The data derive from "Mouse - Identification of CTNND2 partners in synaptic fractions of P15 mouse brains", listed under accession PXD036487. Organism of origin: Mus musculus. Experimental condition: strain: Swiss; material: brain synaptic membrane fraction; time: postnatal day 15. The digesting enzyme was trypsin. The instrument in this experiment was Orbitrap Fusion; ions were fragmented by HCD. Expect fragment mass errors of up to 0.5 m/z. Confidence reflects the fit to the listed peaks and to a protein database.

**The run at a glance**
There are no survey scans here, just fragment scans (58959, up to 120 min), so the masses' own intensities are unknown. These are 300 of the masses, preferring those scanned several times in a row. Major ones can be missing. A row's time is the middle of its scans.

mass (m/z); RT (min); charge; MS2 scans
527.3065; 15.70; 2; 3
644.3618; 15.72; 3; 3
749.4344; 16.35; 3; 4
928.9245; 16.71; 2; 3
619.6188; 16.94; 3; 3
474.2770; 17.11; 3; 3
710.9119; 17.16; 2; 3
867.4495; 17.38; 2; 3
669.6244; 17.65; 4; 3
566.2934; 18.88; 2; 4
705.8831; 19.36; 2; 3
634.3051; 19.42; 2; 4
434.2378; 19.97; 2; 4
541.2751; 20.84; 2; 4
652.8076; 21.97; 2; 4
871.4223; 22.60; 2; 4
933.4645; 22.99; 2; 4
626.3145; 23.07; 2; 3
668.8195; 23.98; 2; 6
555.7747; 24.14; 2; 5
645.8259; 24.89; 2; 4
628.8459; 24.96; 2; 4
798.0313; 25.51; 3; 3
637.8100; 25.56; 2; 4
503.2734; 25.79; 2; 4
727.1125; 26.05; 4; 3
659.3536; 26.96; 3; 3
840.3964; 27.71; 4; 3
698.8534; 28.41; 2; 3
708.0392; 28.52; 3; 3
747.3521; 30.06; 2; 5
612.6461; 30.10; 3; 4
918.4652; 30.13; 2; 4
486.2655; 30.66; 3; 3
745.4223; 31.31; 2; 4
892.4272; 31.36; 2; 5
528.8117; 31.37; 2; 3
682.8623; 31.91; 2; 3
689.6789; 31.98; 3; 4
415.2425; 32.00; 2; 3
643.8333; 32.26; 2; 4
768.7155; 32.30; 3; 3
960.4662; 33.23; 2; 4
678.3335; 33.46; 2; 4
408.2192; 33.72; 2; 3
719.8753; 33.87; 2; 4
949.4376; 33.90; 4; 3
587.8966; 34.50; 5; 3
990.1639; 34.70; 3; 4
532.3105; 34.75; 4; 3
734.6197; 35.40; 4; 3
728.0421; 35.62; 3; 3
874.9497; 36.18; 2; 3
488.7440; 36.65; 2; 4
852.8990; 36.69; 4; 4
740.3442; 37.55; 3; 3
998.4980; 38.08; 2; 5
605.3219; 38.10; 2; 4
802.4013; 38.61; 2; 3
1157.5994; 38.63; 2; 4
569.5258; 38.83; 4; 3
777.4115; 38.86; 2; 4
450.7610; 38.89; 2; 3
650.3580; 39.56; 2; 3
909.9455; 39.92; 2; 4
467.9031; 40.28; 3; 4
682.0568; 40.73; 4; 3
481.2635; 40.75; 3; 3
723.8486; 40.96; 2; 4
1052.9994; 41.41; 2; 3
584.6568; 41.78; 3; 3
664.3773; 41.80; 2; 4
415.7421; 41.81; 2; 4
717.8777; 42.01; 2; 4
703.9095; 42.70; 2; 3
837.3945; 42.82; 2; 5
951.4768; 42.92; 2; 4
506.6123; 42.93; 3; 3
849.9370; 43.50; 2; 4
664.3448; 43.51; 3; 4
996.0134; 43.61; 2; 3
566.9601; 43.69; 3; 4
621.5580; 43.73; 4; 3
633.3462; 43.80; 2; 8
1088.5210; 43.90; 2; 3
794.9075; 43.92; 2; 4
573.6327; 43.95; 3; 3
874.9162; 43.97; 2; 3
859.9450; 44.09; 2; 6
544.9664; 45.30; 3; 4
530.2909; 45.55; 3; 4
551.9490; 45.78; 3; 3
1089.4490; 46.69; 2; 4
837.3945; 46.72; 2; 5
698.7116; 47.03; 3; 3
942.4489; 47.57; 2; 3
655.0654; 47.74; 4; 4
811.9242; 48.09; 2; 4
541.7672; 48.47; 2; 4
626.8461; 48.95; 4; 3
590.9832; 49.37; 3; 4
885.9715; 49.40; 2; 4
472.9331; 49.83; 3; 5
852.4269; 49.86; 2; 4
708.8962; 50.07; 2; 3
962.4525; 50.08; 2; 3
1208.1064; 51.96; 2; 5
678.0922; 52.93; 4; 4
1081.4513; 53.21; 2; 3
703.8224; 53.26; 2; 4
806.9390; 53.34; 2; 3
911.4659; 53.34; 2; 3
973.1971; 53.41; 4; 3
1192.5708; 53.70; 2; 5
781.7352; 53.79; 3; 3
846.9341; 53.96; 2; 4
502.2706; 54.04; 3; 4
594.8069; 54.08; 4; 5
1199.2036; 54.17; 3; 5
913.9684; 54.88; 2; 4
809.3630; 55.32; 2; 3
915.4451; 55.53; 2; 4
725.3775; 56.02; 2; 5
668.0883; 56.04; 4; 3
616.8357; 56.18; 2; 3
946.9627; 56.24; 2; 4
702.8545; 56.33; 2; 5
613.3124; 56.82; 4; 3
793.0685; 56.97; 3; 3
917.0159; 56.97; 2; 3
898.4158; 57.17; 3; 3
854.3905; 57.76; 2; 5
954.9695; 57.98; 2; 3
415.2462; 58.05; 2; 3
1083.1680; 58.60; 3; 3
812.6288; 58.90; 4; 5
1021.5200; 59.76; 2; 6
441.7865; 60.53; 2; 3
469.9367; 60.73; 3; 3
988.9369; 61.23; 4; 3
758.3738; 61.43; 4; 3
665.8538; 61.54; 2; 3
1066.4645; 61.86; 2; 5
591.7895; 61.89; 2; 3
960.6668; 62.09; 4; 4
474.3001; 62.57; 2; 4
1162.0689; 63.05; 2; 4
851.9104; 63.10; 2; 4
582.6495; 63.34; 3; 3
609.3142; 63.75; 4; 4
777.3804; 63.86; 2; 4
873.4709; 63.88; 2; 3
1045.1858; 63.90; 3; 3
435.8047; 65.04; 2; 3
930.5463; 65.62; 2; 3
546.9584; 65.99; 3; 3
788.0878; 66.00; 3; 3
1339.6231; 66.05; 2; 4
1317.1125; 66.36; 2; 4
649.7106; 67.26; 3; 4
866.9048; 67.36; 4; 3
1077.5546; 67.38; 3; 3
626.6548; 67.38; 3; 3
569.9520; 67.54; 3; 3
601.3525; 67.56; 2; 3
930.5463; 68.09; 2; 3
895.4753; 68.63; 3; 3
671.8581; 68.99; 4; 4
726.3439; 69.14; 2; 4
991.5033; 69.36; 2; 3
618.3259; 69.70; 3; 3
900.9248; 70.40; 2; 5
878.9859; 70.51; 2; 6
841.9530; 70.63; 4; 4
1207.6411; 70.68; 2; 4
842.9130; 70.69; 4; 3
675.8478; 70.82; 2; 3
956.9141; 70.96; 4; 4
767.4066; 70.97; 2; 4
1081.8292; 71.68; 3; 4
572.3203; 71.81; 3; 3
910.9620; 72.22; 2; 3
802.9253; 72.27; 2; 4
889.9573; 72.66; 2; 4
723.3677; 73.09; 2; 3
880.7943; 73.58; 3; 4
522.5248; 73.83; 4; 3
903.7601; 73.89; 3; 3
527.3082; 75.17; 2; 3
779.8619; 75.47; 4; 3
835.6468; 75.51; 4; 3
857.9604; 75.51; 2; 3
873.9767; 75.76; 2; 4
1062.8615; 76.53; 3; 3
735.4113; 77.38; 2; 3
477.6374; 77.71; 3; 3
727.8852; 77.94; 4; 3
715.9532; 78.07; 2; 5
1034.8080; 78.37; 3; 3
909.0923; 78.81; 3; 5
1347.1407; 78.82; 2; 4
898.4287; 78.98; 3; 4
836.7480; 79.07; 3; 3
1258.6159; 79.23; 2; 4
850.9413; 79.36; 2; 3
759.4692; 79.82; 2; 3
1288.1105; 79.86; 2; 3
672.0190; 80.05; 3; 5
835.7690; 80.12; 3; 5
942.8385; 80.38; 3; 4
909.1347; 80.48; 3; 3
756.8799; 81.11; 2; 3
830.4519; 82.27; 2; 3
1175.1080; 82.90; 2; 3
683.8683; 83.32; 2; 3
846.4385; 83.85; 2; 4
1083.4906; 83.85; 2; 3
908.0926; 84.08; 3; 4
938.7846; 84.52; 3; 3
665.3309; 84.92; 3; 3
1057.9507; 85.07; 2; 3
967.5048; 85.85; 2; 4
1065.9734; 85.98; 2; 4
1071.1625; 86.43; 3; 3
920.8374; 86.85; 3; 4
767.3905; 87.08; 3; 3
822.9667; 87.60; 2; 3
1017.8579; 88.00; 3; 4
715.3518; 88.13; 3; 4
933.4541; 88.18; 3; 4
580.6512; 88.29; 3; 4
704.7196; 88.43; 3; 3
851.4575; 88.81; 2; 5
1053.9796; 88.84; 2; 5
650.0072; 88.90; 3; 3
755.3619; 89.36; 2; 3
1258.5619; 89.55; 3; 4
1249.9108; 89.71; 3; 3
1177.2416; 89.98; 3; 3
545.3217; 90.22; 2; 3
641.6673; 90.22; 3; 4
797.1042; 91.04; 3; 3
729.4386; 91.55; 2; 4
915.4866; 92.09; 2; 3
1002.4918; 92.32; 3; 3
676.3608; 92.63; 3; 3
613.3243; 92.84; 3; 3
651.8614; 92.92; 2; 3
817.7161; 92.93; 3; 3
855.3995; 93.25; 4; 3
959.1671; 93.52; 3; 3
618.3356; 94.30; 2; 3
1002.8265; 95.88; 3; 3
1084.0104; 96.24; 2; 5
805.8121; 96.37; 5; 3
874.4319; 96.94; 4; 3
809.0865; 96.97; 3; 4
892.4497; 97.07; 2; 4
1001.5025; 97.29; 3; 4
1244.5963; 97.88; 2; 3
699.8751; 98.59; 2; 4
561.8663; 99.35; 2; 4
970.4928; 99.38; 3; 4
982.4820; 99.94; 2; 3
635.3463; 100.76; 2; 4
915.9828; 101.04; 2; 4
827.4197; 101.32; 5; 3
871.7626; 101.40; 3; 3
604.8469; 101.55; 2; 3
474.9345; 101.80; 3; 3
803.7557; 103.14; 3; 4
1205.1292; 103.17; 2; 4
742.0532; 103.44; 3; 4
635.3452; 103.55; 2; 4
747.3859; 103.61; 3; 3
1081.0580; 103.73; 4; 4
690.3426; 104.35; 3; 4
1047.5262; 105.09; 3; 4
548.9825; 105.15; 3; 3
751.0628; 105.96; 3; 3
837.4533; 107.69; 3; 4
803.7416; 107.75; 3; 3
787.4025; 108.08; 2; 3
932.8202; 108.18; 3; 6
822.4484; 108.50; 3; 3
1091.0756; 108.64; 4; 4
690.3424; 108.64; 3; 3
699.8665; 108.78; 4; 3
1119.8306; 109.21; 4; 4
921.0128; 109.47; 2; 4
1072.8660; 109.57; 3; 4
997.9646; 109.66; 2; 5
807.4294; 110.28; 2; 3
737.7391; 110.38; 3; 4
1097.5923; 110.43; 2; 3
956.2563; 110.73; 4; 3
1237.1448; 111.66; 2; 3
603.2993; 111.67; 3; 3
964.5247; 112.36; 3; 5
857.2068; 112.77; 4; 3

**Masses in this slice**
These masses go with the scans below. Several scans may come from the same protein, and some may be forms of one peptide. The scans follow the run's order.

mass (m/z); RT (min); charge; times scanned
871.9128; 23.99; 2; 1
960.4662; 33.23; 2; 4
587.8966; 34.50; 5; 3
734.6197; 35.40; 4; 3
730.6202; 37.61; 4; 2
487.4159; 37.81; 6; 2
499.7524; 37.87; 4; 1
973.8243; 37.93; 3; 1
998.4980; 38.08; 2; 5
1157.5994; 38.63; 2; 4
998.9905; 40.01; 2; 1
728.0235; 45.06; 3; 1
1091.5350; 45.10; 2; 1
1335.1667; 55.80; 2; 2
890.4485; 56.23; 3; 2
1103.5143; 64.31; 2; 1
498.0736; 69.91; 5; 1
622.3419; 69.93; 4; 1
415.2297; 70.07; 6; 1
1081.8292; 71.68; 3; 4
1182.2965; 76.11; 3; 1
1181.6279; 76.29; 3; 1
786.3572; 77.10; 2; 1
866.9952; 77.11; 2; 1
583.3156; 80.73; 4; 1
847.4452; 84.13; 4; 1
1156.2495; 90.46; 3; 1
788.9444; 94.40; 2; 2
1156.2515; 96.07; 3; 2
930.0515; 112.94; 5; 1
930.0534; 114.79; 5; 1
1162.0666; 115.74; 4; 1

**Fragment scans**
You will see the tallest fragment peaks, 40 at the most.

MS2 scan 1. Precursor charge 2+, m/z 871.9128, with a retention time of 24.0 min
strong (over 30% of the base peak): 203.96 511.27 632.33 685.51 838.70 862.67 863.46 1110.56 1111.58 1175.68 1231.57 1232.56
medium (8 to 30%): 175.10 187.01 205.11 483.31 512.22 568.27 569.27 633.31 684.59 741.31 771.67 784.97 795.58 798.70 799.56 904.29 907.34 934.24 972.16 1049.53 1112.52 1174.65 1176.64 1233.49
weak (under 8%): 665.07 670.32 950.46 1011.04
Interpretation: TGSQHGPQNAAAATFQ[Deamidated]R
Est. probability: 0.80
Next best: TGSQHGPQN[Deamidated]AAAATFQR 0.10
The peaks do not settle the modification site.
From: Catenin delta-2 (Ctnnd2, O35927)
Peak annotations, taking the likeliest candidate: 1232.56 [y12], 685.51 [y13(2+)], 862.67 [p-18(2+)], 511.27 [b5], 1175.68 [y11], 568.27 [b6], 1233.49 [y12+i], 1176.64 [y11+i], 1049.53 [b11], 1174.65 [b13-17], 483.31 [a5], 512.22 [b5+i], 569.27 [b6+i], 784.97 [b16(2+)], 907.34 [b9], 175.10 [y1]

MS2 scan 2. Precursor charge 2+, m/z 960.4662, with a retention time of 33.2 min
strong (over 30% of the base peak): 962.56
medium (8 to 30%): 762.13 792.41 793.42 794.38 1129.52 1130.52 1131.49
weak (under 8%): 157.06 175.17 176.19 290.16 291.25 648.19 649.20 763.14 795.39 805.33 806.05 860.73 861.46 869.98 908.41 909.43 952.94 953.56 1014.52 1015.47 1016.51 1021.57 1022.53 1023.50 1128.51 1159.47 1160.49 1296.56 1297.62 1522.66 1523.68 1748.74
Interpretation: ALQSPEHHIDPIYEDR
Est. probability: 0.90
Next best: n/a
From: Catenin delta-2 (Ctnnd2, O35927)
Peak annotations: 792.41 [y6], 175.17 [y1], 1128.51 [b10], 290.16 [y2]

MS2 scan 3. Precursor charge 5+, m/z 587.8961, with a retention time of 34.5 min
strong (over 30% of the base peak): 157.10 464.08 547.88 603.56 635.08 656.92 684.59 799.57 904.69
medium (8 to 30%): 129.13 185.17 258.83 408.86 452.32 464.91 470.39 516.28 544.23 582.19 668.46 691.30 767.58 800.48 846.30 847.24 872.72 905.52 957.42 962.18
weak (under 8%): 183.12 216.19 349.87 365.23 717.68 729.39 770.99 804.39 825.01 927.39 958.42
Interpretation: ALQSPEHHIDPIYEDRVYQKPPM[Oxidation]R
Est. probability: 0.99
Next best: n/a
From: Catenin delta-2 (Ctnnd2, O35927)
Peak annotations: 157.10 [a2 or y1-18], 904.69 [y14(2+)], 635.08 [b16(3+)], 603.56 [y14(3+)], 799.57 [y12(2+)], 846.30 [y20(3+)], 185.17 [b2], 516.28 [y4], 258.83 [y4(2+)], 962.18 [y15(2+)], 770.99 [y18(3+)]

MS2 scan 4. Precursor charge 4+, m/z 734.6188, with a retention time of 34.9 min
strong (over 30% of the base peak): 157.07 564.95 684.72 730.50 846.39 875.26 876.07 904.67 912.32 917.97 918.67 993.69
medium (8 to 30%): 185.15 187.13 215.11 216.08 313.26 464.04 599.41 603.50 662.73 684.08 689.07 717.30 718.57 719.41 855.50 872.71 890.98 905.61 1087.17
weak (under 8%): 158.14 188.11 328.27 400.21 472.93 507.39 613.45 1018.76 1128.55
The same neutral mass as scan 3, at another charge and at about the same time. Recurring here: that scan's b2, y14(2+), y14(3+) and y20(3+).
Interpretation: ALQSPEHHIDPIYEDRVYQKPPM[Oxidation]R
Est. probability: 0.90
Next best: n/a
From: Catenin delta-2 (Ctnnd2, O35927)
Peak annotations: 875.26 [y21(3+)], 904.67 [y14(2+)], 846.39 [y20(3+)], 157.07 [a2 or y1-18], 917.97 [y22(3+)], 564.95 [b10(2+)], 730.50 [p-18(4+)], 603.50 [y14(3+)], 185.15 [b2], 313.26 [b3], 1087.17 [y17(2+)], 613.45 [b11(2+)], 1018.76 [y16(2+)], 400.21 [b4], 1128.55 [b10], 507.39 [b9(2+)]

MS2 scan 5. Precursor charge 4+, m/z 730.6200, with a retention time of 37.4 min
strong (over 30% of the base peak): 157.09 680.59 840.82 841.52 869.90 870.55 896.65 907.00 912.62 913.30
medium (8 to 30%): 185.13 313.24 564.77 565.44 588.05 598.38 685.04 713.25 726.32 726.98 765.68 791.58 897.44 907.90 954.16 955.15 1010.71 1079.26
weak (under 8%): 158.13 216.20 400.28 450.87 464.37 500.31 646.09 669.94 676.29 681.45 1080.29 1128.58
Against scan 3, this peptide measures about 15.99 Da lighter. Shared peaks include scan 3's b2. Shifted by that mass, divided by the ion's charge: scan 3's y4 to 500.31, y12(2+) to 791.58, y14(2+) to 896.65, y15(2+) to 954.16, y18(3+) to 765.68.
Interpretation: ALQSPEHHIDPIYEDRVYQKPPMR
Est. probability: 0.99
Next best: n/a
From: Catenin delta-2 (Ctnnd2, O35927)
Peak annotations: 869.90 [y21(3+)], 896.65 [y14(2+)], 912.62 [y22(3+)], 840.82 [y20(3+)], 157.09 [a2 or y1-18], 598.38 [a6 or y14(3+)], 564.77 [b10(2+)], 185.13 [b2], 791.58 [y12(2+)], 954.16 [y15(2+)], 726.32 [p-18(4+)], 765.68 [y18(3+)], 588.05 [y9(2+)], 1079.26 [y17(2+)], 313.24 [b3], 1010.71 [y16(2+)], 1128.58 [b10], 450.87 [b8(2+)], 500.31 [y4], 669.94 [b12(2+)], 400.28 [b4]

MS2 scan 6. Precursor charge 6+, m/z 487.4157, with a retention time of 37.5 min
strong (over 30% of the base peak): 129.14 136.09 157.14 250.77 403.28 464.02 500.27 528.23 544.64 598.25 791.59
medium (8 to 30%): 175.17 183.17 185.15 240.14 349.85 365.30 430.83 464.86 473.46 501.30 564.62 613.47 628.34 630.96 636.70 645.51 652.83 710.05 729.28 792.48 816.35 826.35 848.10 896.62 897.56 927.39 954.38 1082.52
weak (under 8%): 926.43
The same neutral mass as scan 5, in a different charge state and at about the same time. The peaks in common include scan 5's b2, y4, y12(2+), y14(2+) and y15(2+).
Interpretation: ALQSPEHHIDPIYEDRVYQKPPMR
Est. probability: 0.99
Next best: n/a
From: Catenin delta-2 (Ctnnd2, O35927)
Peak annotations: 500.27 [y4], 157.14 [a2 or y1-18], 791.59 [y12(2+)], 250.77 [y4(2+)], 528.23 [y12(3+)], 403.28 [y3], 598.25 [y14(3+)], 544.64 [b14(3+)], 136.09 [immonium Y], 501.30 [y4+i], 896.62 [y14(2+)], 954.38 [y15(2+)], 710.05 [y11(2+)], 848.10 [y13(2+)], 185.15 [b2], 816.35 [b14(2+)], 645.51 [y10(2+)], 1082.52 [b18(2+)], 175.17 [y1], 613.47 [b11(2+)], 628.34 [y5]

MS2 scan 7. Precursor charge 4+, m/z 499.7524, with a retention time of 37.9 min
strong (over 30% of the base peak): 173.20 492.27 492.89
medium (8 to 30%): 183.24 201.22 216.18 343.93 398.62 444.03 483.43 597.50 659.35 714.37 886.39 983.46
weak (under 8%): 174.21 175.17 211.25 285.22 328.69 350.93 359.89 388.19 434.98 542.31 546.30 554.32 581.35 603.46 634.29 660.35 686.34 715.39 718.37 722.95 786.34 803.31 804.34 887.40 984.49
Interpretation: SLSQSQGDPLPPAHTGTFR
Est. probability: 0.90
Next best: n/a
From: Catenin delta-2 (Ctnnd2, O35927)
Peak annotations: 492.27 [y9(2+)], 173.20 [a2], 444.03 [y8(2+)], 201.22 [b2], 183.24 [b2-18], 398.62 [y11(3+)], 483.43 [y9-18(2+)], 983.46 [y9], 886.39 [y8], 597.50 [y11(2+)], 328.69 [y9(3+)], 359.89 [y6(2+)], 388.19 [a4], 887.40 [y8+i], 984.49 [y9+i], 803.31 [b8], 581.35 [y5], 175.17 [y1], 718.37 [y6], 786.34 [b8-17], 804.34 [b8+i]

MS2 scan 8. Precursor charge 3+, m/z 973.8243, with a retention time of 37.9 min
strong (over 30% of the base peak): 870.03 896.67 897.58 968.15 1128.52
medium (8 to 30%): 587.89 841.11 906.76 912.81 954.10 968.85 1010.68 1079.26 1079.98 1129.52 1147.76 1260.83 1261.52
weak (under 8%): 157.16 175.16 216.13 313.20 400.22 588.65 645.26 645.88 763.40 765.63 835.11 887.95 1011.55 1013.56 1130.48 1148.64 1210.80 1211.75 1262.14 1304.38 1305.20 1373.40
The same neutral mass as scan 5, in a different charge state. Shared peaks include scan 5's y14(2+), y15(2+), y16(2+), y17(2+), y18(3+), y20(3+), y21(3+) and y22(3+).
Interpretation: ALQSPEHHIDPIYEDRVYQKPPMR
Est. probability: 0.99
Next best: n/a
From: Catenin delta-2 (Ctnnd2, O35927)
Peak annotations: 896.67 [y14(2+)], 968.15 [p-18(3+)], 1128.52 [b10], 870.03 [y21(3+)], 841.11 [y20(3+)], 1079.26 [y17(2+)], 1260.83 [y20(2+)], 912.81 [y22(3+)], 1129.52 [b10+i], 954.10 [y15(2+)], 1010.68 [y16(2+)], 587.89 [y9(2+)], 1147.76 [y18(2+)], 1304.38 [y21(2+)], 763.40 [b7], 400.22 [b4], 1373.40 [b23(2+)], 645.26 [y10(2+)], 1210.80 [b20(2+)], 765.63 [y18(3+)], 313.20 [b3], 175.16 [y1], 1013.56 [b9]

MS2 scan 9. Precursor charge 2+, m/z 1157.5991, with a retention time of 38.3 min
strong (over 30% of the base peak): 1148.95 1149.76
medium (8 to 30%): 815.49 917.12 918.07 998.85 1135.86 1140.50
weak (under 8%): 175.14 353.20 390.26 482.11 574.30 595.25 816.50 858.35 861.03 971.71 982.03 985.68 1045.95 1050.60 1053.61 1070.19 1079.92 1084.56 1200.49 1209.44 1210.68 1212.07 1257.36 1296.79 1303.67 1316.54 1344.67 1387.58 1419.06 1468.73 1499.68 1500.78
Interpretation: HSQELYATATLQRPGSLAAGSR
Est. probability: 0.90
Next best: n/a
From: Catenin delta-2 (Ctnnd2, O35927)
Peak annotations: 1148.95 [p-18(2+)], 917.12 [y18(2+)], 815.49 [y9], 998.85 [b19(2+)], 175.14 [y1], 816.50 [y9+i], 1499.68 [b13], 390.26 [y4], 595.25 [b5], 482.11 [b4], 971.71 [y10], 1500.78 [b13+i], 1084.56 [b10-18], 574.30 [y6], 1468.73 [y15-17], 1296.79 [y13-17], 353.20 [b3]

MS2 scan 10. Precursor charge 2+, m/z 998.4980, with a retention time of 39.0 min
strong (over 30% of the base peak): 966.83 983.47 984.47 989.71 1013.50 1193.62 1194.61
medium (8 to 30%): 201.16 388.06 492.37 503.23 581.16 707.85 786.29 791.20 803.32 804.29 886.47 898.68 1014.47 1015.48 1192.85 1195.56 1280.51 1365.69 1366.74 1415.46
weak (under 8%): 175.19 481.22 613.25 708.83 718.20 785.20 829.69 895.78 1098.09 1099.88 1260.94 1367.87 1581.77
Same neutral mass as scan 7, in a different charge state. The peaks in common include that scan's b2, b8, y1, y5, y6, y8, y9 and y9(2+).
Interpretation: SLSQSQGDPLPPAHTGTFR
Est. probability: 0.99
Next best: n/a
From: Catenin delta-2 (Ctnnd2, O35927)
Peak annotations: 983.47 [y9], 1193.62 [y11], 984.47 [y9+i], 1194.61 [y11+i], 989.71 [p-18(2+)], 1013.50 [b10], 803.32 [b8], 1014.47 [b10+i], 886.47 [y8], 581.16 [y5], 898.68 [y17(2+)], 388.06 [a4], 492.37 [y9(2+)], 503.23 [b5], 804.29 [b8+i], 1365.69 [y13], 791.20 [y15(2+)], 201.16 [b2], 786.29 [b8-17], 785.20 [b8-18], 175.19 [y1], 718.20 [y6], 613.25 [b6-18]

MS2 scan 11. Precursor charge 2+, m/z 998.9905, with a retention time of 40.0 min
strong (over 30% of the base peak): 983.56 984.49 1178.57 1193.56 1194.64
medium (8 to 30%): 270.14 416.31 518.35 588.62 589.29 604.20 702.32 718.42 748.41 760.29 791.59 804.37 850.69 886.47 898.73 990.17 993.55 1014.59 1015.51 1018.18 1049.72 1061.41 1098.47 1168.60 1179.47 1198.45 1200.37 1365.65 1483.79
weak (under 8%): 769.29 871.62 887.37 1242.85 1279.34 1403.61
Compared with scan 10, the neutral mass is about 0.98 Da heavier. The peaks in common include that scan's y6, y8, y9, y11, y13 and y15(2+).
Interpretation: SLSQSQ[Deamidated]GDPLPPAHTGTFR
Est. probability: 0.80
Next best: SLSQ[Deamidated]SQGDPLPPAHTGTFR 0.10; something unlisted 0.10
The peaks do not settle the modification site.
From: Catenin delta-2 (Ctnnd2, O35927)
Peak annotations, taking the likeliest candidate: 983.56 [y9], 1193.56 [y11], 984.49 [y9+i], 1194.64 [y11+i], 990.17 [p-18(2+)], 804.37 [b8], 886.47 [y8], 1014.59 [b10], 718.42 [y6], 1365.65 [y13], 270.14 [b3-18], 1015.51 [b10+i], 791.59 [y15(2+)], 416.31 [b4], 887.37 [y8+i]

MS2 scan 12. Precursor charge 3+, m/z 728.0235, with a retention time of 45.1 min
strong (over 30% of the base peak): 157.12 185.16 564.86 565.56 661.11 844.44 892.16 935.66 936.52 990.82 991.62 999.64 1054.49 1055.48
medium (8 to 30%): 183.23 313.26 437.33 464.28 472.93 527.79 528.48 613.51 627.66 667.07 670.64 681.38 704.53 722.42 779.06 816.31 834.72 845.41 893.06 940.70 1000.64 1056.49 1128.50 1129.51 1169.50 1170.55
Relative to scan 2, the neutral mass is about 262.13 Da heavier. The peaks in common include scan 2's b10. Moved by the same mass: that scan's y1 to 437.33 (y3 here), y6 to 1054.49 (y8 here).
Interpretation: ALQSPEHHIDPIYEDRVY
Est. probability: 0.99
Next best: n/a
From: Catenin delta-2 (Ctnnd2, O35927)
Peak annotations: 935.66 [y15(2+)], 892.16 [y14(2+)], 1054.49 [y8], 157.12 [a2], 844.44 [y6], 999.64 [y16(2+)], 564.86 [b10(2+)], 1055.48 [y8+i], 185.16 [b2], 527.79 [y8(2+)], 722.42 [p-18(3+)], 845.41 [y6+i], 779.06 [y12(2+)], 1169.50 [y9], 313.26 [b3], 1128.50 [b10], 704.53 [y17(3+)], 681.38 [y5], 816.31 [b14(2+)], 613.51 [b11(2+)], 1170.55 [y9+i], 437.33 [y3], 1129.51 [b10+i]

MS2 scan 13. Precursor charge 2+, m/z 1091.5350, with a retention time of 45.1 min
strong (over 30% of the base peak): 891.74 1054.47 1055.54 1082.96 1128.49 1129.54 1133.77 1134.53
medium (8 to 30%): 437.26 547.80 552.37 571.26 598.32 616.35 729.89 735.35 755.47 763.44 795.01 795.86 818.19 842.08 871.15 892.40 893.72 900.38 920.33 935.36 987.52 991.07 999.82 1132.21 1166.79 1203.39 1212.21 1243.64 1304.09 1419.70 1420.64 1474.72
The same neutral mass as scan 12, at another charge and at about the same time. Recurring here: that scan's b10, y3, y8, y14(2+), y15(2+) and y16(2+).
Interpretation: ALQSPEHHIDPIYEDRVY
Est. probability: 0.99
Next best: n/a
From: Catenin delta-2 (Ctnnd2, O35927)
Peak annotations: 1054.47 [y8], 1128.49 [b10], 1082.96 [p-18(2+)], 1055.54 [y8+i], 1129.54 [b10+i], 891.74 [y14(2+)], 935.36 [y15(2+)], 1419.70 [y11], 437.26 [y3], 900.38 [b8], 999.82 [y16(2+)], 763.44 [b7], 552.37 [y4], 598.32 [a6], 1420.64 [y11+i], 735.35 [a7]

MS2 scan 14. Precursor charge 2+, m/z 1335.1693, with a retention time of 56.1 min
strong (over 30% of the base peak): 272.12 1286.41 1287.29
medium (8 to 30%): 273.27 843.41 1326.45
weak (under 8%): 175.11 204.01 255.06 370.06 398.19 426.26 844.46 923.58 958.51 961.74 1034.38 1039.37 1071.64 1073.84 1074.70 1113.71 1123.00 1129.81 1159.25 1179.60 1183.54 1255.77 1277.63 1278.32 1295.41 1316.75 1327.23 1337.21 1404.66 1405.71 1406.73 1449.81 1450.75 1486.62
Interpretation: SGPALPPEGTLARS[Phospho]PSIDSIQKDPR
Est. probability: 0.80
Next best: SGPALPPEGTLARSPS[Phospho]IDSIQKDPR 0.05; something unlisted 0.15
The peaks do not settle the modification site.
From: Catenin delta-2 (Ctnnd2, O35927)
Peak annotations, taking the likeliest candidate: 1286.41 [p-98(2+)], 272.12 [y2], 1326.45 [p-18(2+)], 843.41 [y7], 1123.00 [y20(2+)], 1404.66 [y12-18], 1255.77 [y11], 175.11 [y1], 1316.75 [b14-98], 844.46 [y7+i], 1071.64 [y9], 958.51 [y8], 426.26 [b5]

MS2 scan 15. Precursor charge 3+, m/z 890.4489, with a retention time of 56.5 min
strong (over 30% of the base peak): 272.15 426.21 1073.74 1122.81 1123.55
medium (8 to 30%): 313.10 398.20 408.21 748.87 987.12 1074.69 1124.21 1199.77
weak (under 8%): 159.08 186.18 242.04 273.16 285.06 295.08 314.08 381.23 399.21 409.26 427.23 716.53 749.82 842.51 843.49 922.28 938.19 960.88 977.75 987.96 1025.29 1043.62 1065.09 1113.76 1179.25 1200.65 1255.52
Interpretation: SGPALPPEGTLARS[Phospho]PSIDSIQKDPR
Est. probability: 0.70
Next best: SGPALPPEGTLARSPS[Phospho]IDSIQKDPR 0.10; SGPALPPEGT[Phospho]LARSPSIDSIQKDPR 0.05; something unlisted 0.15
The peaks do not settle the modification site.
From: Catenin delta-2 (Ctnnd2, O35927)
Peak annotations, taking the likeliest candidate: 1122.81 [y20(2+)], 272.15 [y2], 1073.74 [y20-98(2+) or y19(2+)], 426.21 [b5], 748.87 [y20(3+)], 398.20 [a5], 313.10 [b4], 1199.77 [b23(2+)], 408.21 [b5-18], 295.08 [b4-18], 427.23 [b5+i], 1179.25 [y21(2+)], 242.04 [b3], 843.49 [y7], 960.88 [y17(2+)], 842.51 [y23(3+)], 1255.52 [y11], 1065.09 [y19-18(2+)], 409.26 [b5-18+i]

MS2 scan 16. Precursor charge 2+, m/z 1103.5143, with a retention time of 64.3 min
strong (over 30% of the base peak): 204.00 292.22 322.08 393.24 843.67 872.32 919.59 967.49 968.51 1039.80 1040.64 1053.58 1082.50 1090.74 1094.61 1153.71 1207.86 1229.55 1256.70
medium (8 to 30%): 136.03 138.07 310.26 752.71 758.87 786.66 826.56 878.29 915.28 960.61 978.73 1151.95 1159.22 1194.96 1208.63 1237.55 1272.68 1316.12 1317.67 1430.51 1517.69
Interpretation: ASYAAGPASNYADPYRQLQY
Est. probability: 0.99
Next best: n/a
From: Catenin delta-2 (Ctnnd2, O35927)
Peak annotations: 967.49 [y7], 1094.61 [p-18(2+)], 1053.58 [b11], 843.67 [y14(2+)], 968.51 [y7+i], 1082.50 [y8], 393.24 [b4], 872.32 [y15(2+) or b10-18], 322.08 [b3], 1153.71 [y9], 292.22 [y2-18], 136.03 [immonium Y], 1517.69 [y12], 310.26 [y2], 1430.51 [y11]

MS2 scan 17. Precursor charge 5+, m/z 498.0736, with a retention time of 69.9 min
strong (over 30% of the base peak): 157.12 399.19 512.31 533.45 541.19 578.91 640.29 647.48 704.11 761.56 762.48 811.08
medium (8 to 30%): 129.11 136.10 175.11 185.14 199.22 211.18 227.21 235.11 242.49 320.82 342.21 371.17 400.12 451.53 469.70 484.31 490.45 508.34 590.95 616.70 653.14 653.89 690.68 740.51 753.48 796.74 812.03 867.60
Interpretation: RQGGIQLLVDLLDHRMTEVHR
Est. probability: 0.99
Next best: n/a
From: Catenin delta-2 (Ctnnd2, O35927)
Peak annotations: 761.56 [y12(2+)], 533.45 [y8(2+)], 399.19 [b4], 811.08 [y13(2+)], 512.31 [b5], 704.11 [y11(2+)], 541.19 [b10(2+) or y13(3+)], 640.29 [b6], 647.48 [y10(2+)], 578.91 [y14(3+)], 157.12 [y1-18], 590.95 [y9(2+)], 484.31 [a5], 753.48 [b7], 867.60 [y14(2+)], 400.12 [b4+i], 653.89 [b12(2+)], 469.70 [y11(3+)], 175.11 [y1], 129.11 [a1], 320.82 [b6(2+)], 342.21 [b3], 371.17 [a4]

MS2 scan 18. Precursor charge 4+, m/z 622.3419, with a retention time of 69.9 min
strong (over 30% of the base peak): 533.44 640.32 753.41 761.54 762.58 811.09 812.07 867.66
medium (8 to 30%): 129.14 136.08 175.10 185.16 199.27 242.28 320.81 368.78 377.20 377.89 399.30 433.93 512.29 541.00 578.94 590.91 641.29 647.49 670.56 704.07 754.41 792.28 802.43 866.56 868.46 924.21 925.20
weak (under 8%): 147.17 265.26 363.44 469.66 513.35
Same neutral mass as scan 17, at another charge and at about the same time. Shared peaks include that scan's y9(2+), y10(2+), y11(2+), y11(3+), y12(2+), y13(2+), y14(2+) and y14(3+).
Interpretation: RQGGIQLLVDLLDHRMTEVHR
Est. probability: 0.99
Next best: n/a
From: Catenin delta-2 (Ctnnd2, O35927)
Peak annotations: 811.09 [y13(2+)], 761.54 [y12(2+)], 867.66 [y14(2+)], 533.44 [y8(2+)], 753.41 [b7], 640.32 [b6], 704.07 [y11(2+)], 924.21 [y15(2+)], 647.49 [y10(2+)], 377.20 [b7(2+)], 320.81 [b6(2+)], 512.29 [b5], 578.94 [y14(3+)], 754.41 [b7+i], 641.29 [y5], 866.56 [b8], 541.00 [b10(2+) or y13(3+)], 433.93 [b8(2+)], 590.91 [y9(2+)], 399.30 [b4], 175.10 [y1], 129.14 [a1], 513.35 [b5+i], 469.66 [y11(3+)]

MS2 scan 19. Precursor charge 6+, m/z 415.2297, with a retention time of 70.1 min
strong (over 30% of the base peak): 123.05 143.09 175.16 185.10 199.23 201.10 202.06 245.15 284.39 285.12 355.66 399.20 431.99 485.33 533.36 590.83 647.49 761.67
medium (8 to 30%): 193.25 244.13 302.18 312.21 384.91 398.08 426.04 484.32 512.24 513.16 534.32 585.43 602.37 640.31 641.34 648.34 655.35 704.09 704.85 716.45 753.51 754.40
The same neutral mass as scan 17, in a different charge state and at about the same time. Shared peaks include that scan's b6, b7, y1, y8(2+), y9(2+), y10(2+), y11(2+) and y12(2+).
Interpretation: RQGGIQLLVDLLDHRMTEVHR
Est. probability: 0.99
Next best: n/a
From: Catenin delta-2 (Ctnnd2, O35927)
Peak annotations: 533.36 [y8(2+)], 399.20 [b4], 143.09 [b2(2+)], 285.12 [b2], 175.16 [y1], 647.49 [y10(2+)], 590.83 [y9(2+)], 761.67 [y12(2+)], 431.99 [y10(3+)], 512.24 [b5], 640.31 [b6], 704.09 [y11(2+)], 312.21 [y2], 641.34 [y5], 754.40 [y6-18], 753.51 [b7]

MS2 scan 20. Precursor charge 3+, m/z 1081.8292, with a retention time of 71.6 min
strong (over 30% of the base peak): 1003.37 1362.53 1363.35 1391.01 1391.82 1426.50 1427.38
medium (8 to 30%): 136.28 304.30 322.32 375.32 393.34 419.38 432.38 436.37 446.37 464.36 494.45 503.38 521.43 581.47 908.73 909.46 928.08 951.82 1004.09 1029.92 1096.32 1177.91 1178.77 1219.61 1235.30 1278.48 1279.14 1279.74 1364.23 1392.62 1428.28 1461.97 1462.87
Against scan 16, this peptide measures about 1037.45 Da heavier. Shared peaks include that scan's b3 and b4. Shifted by that mass, divided by the ion's charge: scan 16's y14(2+) to 1362.53 (y24(2+) here).
Interpretation: ASYAAGPASNYADPYRQLQYCASVDSPYSK
Est. probability: 0.90
Next best: n/a
From: Catenin delta-2 (Ctnnd2, O35927)
Peak annotations: 1391.01 [y25(2+)], 1362.53 [y24(2+)], 1426.50 [y26(2+)], 1003.37 [y17(2+)], 393.34 [b4], 304.30 [b3-18], 136.28 [immonium Y], 322.32 [b3], 1278.48 [y22(2+)], 581.47 [y5], 1004.09 [b19-18(2+)], 1096.32 [y19(2+)], 1461.97 [y27(2+)], 1177.91 [y20(2+)], 908.73 [y24(3+)], 375.32 [b4-18], 464.36 [b5], 494.45 [y4], 446.37 [b5-18], 503.38 [b6-18], 436.37 [a5], 1219.61 [y11], 521.43 [b6]

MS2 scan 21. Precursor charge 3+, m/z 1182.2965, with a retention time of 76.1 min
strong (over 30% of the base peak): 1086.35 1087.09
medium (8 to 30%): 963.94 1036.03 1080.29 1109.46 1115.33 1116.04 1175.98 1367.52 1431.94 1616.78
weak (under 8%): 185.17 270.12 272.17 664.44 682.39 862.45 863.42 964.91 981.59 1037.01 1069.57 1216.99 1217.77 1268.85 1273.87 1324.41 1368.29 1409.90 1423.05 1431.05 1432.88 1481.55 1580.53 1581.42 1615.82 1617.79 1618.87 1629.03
Interpretation: VTSPPTVQSTISSSPIHQ[Deamidated]LSSTIGTYATLSPTKR isolated at M+1
Est. probability: 0.70
Next best: VTSPPTVQSTISSSPIHQLSSTIGTYATLSPTKR isolated at M+2 0.15; something unlisted 0.15
The extra dalton could be deamidation or an isotope peak.
From: Catenin delta-2 (Ctnnd2, O35927)
Peak annotations, taking the likeliest candidate: 1086.35 [y31(3+) or y20(2+)], 1115.33 [y32(3+)], 1431.94 [y27(2+)], 1109.46 [y32-18(3+)], 1367.52 [y26(2+)], 1080.29 [y31-18(3+)], 1580.53 [y30(2+)], 1216.99 [y23(2+)], 270.12 [b3-18], 1481.55 [y28(2+)], 1629.03 [y31(2+)], 1324.41 [y25(2+)], 1273.87 [y24(2+)], 682.39 [b7], 664.44 [b7-18]

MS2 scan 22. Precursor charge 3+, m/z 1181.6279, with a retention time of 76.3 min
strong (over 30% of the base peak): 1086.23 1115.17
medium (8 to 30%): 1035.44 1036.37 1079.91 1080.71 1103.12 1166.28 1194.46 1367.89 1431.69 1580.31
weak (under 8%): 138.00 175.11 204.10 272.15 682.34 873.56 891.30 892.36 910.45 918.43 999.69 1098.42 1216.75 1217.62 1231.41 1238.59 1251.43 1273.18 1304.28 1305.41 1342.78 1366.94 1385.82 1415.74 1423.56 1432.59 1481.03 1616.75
Interpretation: VTSPPTVQSTISSSPIHQLSSTIGTYATLSPTKR
Est. probability: 0.90
Next best: n/a
From: Catenin delta-2 (Ctnnd2, O35927)
Peak annotations: 1086.23 [y20(2+)], 1115.17 [y32(3+)], 1431.69 [y27(2+)], 1194.46 [y11], 1166.28 [b23-18(2+)], 1079.91 [y31-18(3+)], 1580.31 [y30(2+)], 1216.75 [y23(2+)], 1366.94 [y26(2+)], 1481.03 [y28(2+)], 873.56 [y8], 682.34 [b7], 175.11 [y1], 1273.18 [y24(2+)]

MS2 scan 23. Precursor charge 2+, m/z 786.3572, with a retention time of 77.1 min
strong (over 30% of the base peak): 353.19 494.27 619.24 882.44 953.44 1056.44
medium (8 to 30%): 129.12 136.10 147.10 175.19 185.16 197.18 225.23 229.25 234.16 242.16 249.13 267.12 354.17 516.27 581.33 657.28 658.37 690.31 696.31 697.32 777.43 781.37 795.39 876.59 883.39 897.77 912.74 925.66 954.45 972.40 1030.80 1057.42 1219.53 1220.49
Compared with scan 20, this peptide measures about 1671.77 Da lighter. Shared peaks include that scan's y4, y5 and y11.
Interpretation: [Gln->pyro-Glu]-QLQYCASVDSPYSK
Est. probability: 0.99
Next best: n/a
From: Catenin delta-2 (Ctnnd2, O35927)
Peak annotations: 353.19 [b3], 1056.44 [y10], 882.44 [y8], 619.24 [b5], 953.44 [y9], 494.27 [y4], 1219.53 [y11], 1057.42 [y10+i], 696.31 [y6], 516.27 [b4], 581.33 [y5], 136.10 [immonium Y], 795.39 [y7], 883.39 [y8+i], 129.12 [y1-18], 1220.49 [y11+i], 954.45 [y9+i], 197.18 [a2], 147.10 [y1], 690.31 [b6], 354.17 [b3+i], 225.23 [b2], 234.16 [y2], 697.32 [y6+i]

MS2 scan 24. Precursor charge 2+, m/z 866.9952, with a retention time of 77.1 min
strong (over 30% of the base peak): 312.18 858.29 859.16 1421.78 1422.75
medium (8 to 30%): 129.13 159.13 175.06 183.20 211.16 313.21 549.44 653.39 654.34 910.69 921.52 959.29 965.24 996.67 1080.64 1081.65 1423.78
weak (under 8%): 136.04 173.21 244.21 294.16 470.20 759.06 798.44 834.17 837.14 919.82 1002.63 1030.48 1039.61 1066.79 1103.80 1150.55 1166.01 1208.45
Interpretation: RQGGIQLLVDLLDHR
Est. probability: 0.90
Next best: n/a
From: Catenin delta-2 (Ctnnd2, O35927)
Peak annotations: 312.18 [y2], 1421.78 [b13], 1422.75 [b13+i], 858.29 [p-18(2+)], 1080.64 [b10], 653.39 [y5], 175.06 [y1], 1081.65 [b10+i], 654.34 [y5+i], 129.13 [a1], 294.16 [y2-18]

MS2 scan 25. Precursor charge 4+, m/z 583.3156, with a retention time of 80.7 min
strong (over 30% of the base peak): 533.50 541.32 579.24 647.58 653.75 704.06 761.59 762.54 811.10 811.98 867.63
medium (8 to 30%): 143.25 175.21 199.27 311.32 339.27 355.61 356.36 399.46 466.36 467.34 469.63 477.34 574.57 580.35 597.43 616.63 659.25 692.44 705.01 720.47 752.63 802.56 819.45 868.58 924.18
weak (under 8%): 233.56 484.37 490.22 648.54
Relative to scan 17, the neutral mass is about 156.10 Da lighter. Recurring here: scan 17's y1, y8(2+), y10(2+), y11(2+), y11(3+), y12(2+), y13(2+) and y14(2+). Shifted by that mass: scan 17's b5 to 356.36 (b4 here), b6 to 484.37 (b5 here), b7 to 597.43 (b6 here).
Interpretation: QGGIQLLVDLLDHRMTEVHR
Est. probability: 0.90
Next best: n/a
From: Catenin delta-2 (Ctnnd2, O35927)
Peak annotations: 811.10 [y13(2+)], 761.59 [y12(2+)], 533.50 [y8(2+)], 867.63 [y14(2+)], 647.58 [y10(2+)], 704.06 [y11(2+)], 541.32 [y13(3+)], 616.63 [y15(3+)], 467.34 [b5-17], 597.43 [b6], 466.36 [b5-18], 339.27 [b4-17], 924.18 [y15(2+)], 692.44 [b7-18], 175.21 [y1], 659.25 [y16(3+)], 469.63 [y11(3+)], 356.36 [b4], 484.37 [b5]

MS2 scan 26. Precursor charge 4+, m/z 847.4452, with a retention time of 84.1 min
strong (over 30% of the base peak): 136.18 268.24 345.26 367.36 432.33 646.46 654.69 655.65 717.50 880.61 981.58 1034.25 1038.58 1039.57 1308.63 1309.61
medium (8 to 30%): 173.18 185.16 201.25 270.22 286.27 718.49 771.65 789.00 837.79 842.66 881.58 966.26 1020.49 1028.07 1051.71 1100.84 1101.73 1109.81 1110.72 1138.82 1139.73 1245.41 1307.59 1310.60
Against scan 22, the neutral mass is about 156.11 Da lighter. Moved by the same mass, divided by the ion's charge: scan 22's y8 to 717.50 (y7 here), y11 to 1038.58 (y10 here), y23(2+) to 1138.82 (y22(2+) here).
Interpretation: VTSPPTVQSTISSSPIHQLSSTIGTYATLSPTK
Est. probability: 0.90
Next best: n/a
From: Catenin delta-2 (Ctnnd2, O35927)
Peak annotations: 1038.58 [y10], 432.33 [y4], 717.50 [y7], 1039.57 [y10+i], 367.36 [b4-18], 646.46 [y6], 345.26 [y3], 880.61 [y8], 1034.25 [y30(3+)], 981.58 [y9], 136.18 [immonium Y], 201.25 [b2], 1109.81 [b22-18(2+)], 1138.82 [y22(2+)], 270.22 [b3-18], 173.18 [a2 or y3(2+)], 1245.41 [b25-18(2+)], 718.49 [y7+i], 1051.71 [y20(2+)]

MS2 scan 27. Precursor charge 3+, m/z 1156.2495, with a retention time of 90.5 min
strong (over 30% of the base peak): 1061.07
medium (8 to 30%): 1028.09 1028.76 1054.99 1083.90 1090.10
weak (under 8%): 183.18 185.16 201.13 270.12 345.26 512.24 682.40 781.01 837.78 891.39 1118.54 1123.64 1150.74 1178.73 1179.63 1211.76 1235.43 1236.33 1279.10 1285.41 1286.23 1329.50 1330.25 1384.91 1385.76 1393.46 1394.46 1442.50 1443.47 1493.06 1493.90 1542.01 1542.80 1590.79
Relative to scan 26, the neutral mass is about 79.97 Da heavier. Recurring here: that scan's y3. Shifted by that mass, divided by the ion's charge: scan 26's y4 to 512.24, y9 to 1061.07, y22(2+) to 1178.73.
Interpretation: VTSPPTVQSTISSSPIHQLSSTIGTYATLS[Phospho]PTK
Est. probability: 0.85
Next best: something unlisted 0.15
From: Catenin delta-2 (Ctnnd2, O35927)
Peak annotations: 1061.07 [y9], 1028.09 [y29(3+) or y30-98(3+)], 1054.99 [y30-17(3+) or y30-18(3+)], 1083.90 [y31-17(3+) or y31-18(3+)], 1178.73 [y22(2+)], 345.26 [y3], 682.40 [b7], 512.24 [y4]

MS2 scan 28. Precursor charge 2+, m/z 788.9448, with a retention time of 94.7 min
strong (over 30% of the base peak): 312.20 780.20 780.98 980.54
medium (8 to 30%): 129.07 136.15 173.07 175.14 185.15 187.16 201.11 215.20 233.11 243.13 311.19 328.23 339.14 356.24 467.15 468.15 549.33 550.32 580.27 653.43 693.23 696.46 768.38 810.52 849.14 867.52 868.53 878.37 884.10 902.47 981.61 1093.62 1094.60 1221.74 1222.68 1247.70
Relative to scan 24, this peptide measures about 156.10 Da lighter. Recurring here: scan 24's y1, y2 and y5.
Interpretation: QGGIQLLVDLLDHR
Est. probability: 0.99
Next best: n/a
From: Catenin delta-2 (Ctnnd2, O35927)
Peak annotations: 780.20 [p-18(2+)], 312.20 [y2], 980.54 [y8], 867.52 [y7], 580.27 [b6-17], 768.38 [y6], 1093.62 [y9], 1221.74 [y10], 981.61 [y8+i], 1094.60 [y9+i], 243.13 [b3], 868.53 [y7+i], 653.43 [y5], 356.24 [b4], 467.15 [b5-17], 1222.68 [y10+i], 175.14 [y1], 328.23 [a4], 1247.70 [b12-18], 339.14 [b4-17], 215.20 [a3], 696.46 [y12(2+)]

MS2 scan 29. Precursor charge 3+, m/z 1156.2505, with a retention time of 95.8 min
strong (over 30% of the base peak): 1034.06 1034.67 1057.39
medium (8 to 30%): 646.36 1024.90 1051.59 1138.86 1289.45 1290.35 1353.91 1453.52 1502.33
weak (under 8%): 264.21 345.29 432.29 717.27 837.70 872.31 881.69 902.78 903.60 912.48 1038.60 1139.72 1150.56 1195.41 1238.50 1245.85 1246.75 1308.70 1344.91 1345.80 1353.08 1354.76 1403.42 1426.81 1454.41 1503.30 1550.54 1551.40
Against scan 26, the neutral mass is about 79.98 Da heavier. The peaks in common include scan 26's y3, y4, y6, y7, y10, y20(2+), y22(2+) and y30(3+).
Interpretation: VTS[Phospho]PPTVQSTISSSPIHQLSSTIGTYATLSPTK
Est. probability: 0.75
Next best: VT[Phospho]SPPTVQSTISSSPIHQLSSTIGTYATLSPTK 0.10; something unlisted 0.15
The peaks do not settle the modification site.
From: Catenin delta-2 (Ctnnd2, O35927)
Peak annotations, taking the likeliest candidate: 1034.06 [y30(3+)], 1051.59 [y20(2+)], 1289.45 [y25(2+)], 1138.86 [y22(2+)], 1453.52 [y28(2+)], 646.36 [y6], 1038.60 [y10], 1195.41 [y23(2+)], 432.29 [y4], 345.29 [y3], 1426.81 [y14], 872.31 [b8-18], 717.27 [y7], 1550.54 [y30(2+)]

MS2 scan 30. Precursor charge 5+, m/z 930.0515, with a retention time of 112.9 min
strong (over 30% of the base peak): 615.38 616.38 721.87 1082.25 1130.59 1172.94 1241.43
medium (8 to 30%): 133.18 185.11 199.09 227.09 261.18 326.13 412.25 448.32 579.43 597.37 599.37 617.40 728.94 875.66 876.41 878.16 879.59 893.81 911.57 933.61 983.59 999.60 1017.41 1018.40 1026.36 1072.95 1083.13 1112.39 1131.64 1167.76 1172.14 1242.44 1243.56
Interpretation: EFGWRDPELPEVIQMLQHQFPSVQSNAAAYLQHLCFGDNK isolated at M+3
Est. probability: 0.45
Next best: something unlisted 0.55
From: Catenin delta-2 (Ctnnd2, O35927), if the peptide is right
Peak annotations: 1082.25 [y20(2+)], 1130.59 [b9], 721.87 [y20(3+)], 1241.43 [b20(2+)], 1172.14 [y31(3+)], 1131.64 [b9+i], 1017.41 [b8], 933.61 [y8], 999.60 [b8-18], 1167.76 [b19(2+)], 1018.40 [b8+i], 261.18 [y2]

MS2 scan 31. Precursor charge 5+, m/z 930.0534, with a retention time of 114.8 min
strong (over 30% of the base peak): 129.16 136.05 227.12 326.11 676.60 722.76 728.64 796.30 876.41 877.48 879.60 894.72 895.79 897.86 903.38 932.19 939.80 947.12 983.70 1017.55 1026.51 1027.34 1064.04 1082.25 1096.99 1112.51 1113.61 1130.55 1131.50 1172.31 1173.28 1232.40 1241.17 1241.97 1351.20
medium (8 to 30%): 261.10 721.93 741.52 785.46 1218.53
Interpretation: EFGWRDPELPEVIQMLQHQFPSVQSNAAAYLQHLCFGDNK isolated at M+3
Est. probability: 0.90
Next best: n/a
From: Catenin delta-2 (Ctnnd2, O35927)
Peak annotations: 1130.55 [b9], 1082.25 [y20(2+)], 1172.31 [y31(3+)], 1017.55 [b8], 1131.50 [b9+i], 876.41 [y16(2+)], 1112.51 [b9-18], 1113.61 [b9-18+i], 728.64 [b12(2+)], 939.80 [y25(3+)], 1241.17 [b20(2+)], 796.30 [y7], 136.05 [immonium Y], 129.16 [y1-18], 261.10 [y2], 721.93 [y20(3+)]

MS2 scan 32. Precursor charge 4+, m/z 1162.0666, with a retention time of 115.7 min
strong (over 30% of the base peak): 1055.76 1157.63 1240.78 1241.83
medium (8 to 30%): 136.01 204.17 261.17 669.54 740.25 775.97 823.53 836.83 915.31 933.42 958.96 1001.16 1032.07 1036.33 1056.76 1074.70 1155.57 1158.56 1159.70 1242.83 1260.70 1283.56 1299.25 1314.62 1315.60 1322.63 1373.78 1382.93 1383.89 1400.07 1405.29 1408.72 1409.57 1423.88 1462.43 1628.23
Interpretation: EFGWRDPELPEVIQMLQHQFPSVQSNAAAYLQHLCFGDNK isolated at M+2
Est. probability: 0.85
Next best: something unlisted 0.15
From: Catenin delta-2 (Ctnnd2, O35927)
Peak annotations: 1055.76 [b27(3+)], 1240.78 [b20(2+)], 1382.93 [b23(2+)], 1155.57 [y21(2+)], 1283.56 [b33(3+)], 1032.07 [b26(3+)], 261.17 [y2], 1408.72 [y12], 1373.78 [b23-18(2+)], 1409.57 [y12+i], 915.31 [y8-18], 136.01 [immonium Y], 775.97 [y14(2+) or b13-18(2+)], 740.25 [y13(2+)], 933.42 [y8], 669.54 [y11(2+)]

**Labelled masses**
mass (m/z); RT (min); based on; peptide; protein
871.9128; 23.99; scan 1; TGSQHGPQNAAAATFQ[Deamidated]R (site uncertain); Ctnnd2
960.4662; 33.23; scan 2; ALQSPEHHIDPIYEDR; Ctnnd2
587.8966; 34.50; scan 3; ALQSPEHHIDPIYEDRVYQKPPM[Oxidation]R; Ctnnd2
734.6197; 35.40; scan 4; ALQSPEHHIDPIYEDRVYQKPPM[Oxidation]R; Ctnnd2
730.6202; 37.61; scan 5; ALQSPEHHIDPIYEDRVYQKPPMR; Ctnnd2
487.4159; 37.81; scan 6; ALQSPEHHIDPIYEDRVYQKPPMR; Ctnnd2
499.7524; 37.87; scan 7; SLSQSQGDPLPPAHTGTFR; Ctnnd2
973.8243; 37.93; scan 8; ALQSPEHHIDPIYEDRVYQKPPMR; Ctnnd2
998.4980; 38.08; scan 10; SLSQSQGDPLPPAHTGTFR; Ctnnd2
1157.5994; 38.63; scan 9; HSQELYATATLQRPGSLAAGSR; Ctnnd2
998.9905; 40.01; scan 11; SLSQSQ[Deamidated]GDPLPPAHTGTFR (site uncertain); Ctnnd2
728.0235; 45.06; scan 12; ALQSPEHHIDPIYEDRVY; Ctnnd2
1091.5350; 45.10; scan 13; ALQSPEHHIDPIYEDRVY; Ctnnd2
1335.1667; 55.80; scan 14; SGPALPPEGTLARS[Phospho]PSIDSIQKDPR (site uncertain); Ctnnd2
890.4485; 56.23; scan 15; SGPALPPEGTLARS[Phospho]PSIDSIQKDPR (site uncertain); Ctnnd2
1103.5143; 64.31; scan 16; ASYAAGPASNYADPYRQLQY; Ctnnd2
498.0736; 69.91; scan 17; RQGGIQLLVDLLDHRMTEVHR; Ctnnd2
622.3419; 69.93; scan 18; RQGGIQLLVDLLDHRMTEVHR; Ctnnd2
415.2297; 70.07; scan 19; RQGGIQLLVDLLDHRMTEVHR; Ctnnd2
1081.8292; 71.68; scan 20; ASYAAGPASNYADPYRQLQYCASVDSPYSK; Ctnnd2
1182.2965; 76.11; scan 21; VTSPPTVQSTISSSPIHQ[Deamidated]LSSTIGTYATLSPTKR isolated at M+1 (uncertain); Ctnnd2
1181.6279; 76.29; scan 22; VTSPPTVQSTISSSPIHQLSSTIGTYATLSPTKR; Ctnnd2
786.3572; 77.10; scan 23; [Gln->pyro-Glu]-QLQYCASVDSPYSK; Ctnnd2
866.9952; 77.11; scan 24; RQGGIQLLVDLLDHR; Ctnnd2
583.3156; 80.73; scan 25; QGGIQLLVDLLDHRMTEVHR; Ctnnd2
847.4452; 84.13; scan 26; VTSPPTVQSTISSSPIHQLSSTIGTYATLSPTK; Ctnnd2
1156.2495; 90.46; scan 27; VTSPPTVQSTISSSPIHQLSSTIGTYATLS[Phospho]PTK; Ctnnd2
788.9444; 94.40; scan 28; QGGIQLLVDLLDHR; Ctnnd2
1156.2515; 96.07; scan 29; VTS[Phospho]PPTVQSTISSSPIHQLSSTIGTYATLSPTK (site uncertain); Ctnnd2
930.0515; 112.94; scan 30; EFGWRDPELPEVIQMLQHQFPSVQSNAAAYLQHLCFGDNK isolated at M+3 (only a guess); Ctnnd2, if the peptide is right
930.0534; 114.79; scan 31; EFGWRDPELPEVIQMLQHQFPSVQSNAAAYLQHLCFGDNK isolated at M+3; Ctnnd2
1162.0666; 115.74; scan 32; EFGWRDPELPEVIQMLQHQFPSVQSNAAAYLQHLCFGDNK isolated at M+2; Ctnnd2

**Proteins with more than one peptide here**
- Scans 1, 2, 3, 4, 5, 6, 7, 8, 9, 10, 11, 12, 13, 14, 15, 16, 17, 18, 19, 20, 21, 22, 23, 24, 25, 26, 27, 28, 29, 31 and 32: 17 peptides of Catenin delta-2 (Ctnnd2, O35927). These scans cover residues 328-361, 372-393, 409-451, 469-580 and 587-607 of its 1247 residues. Scan 30 may belong here too.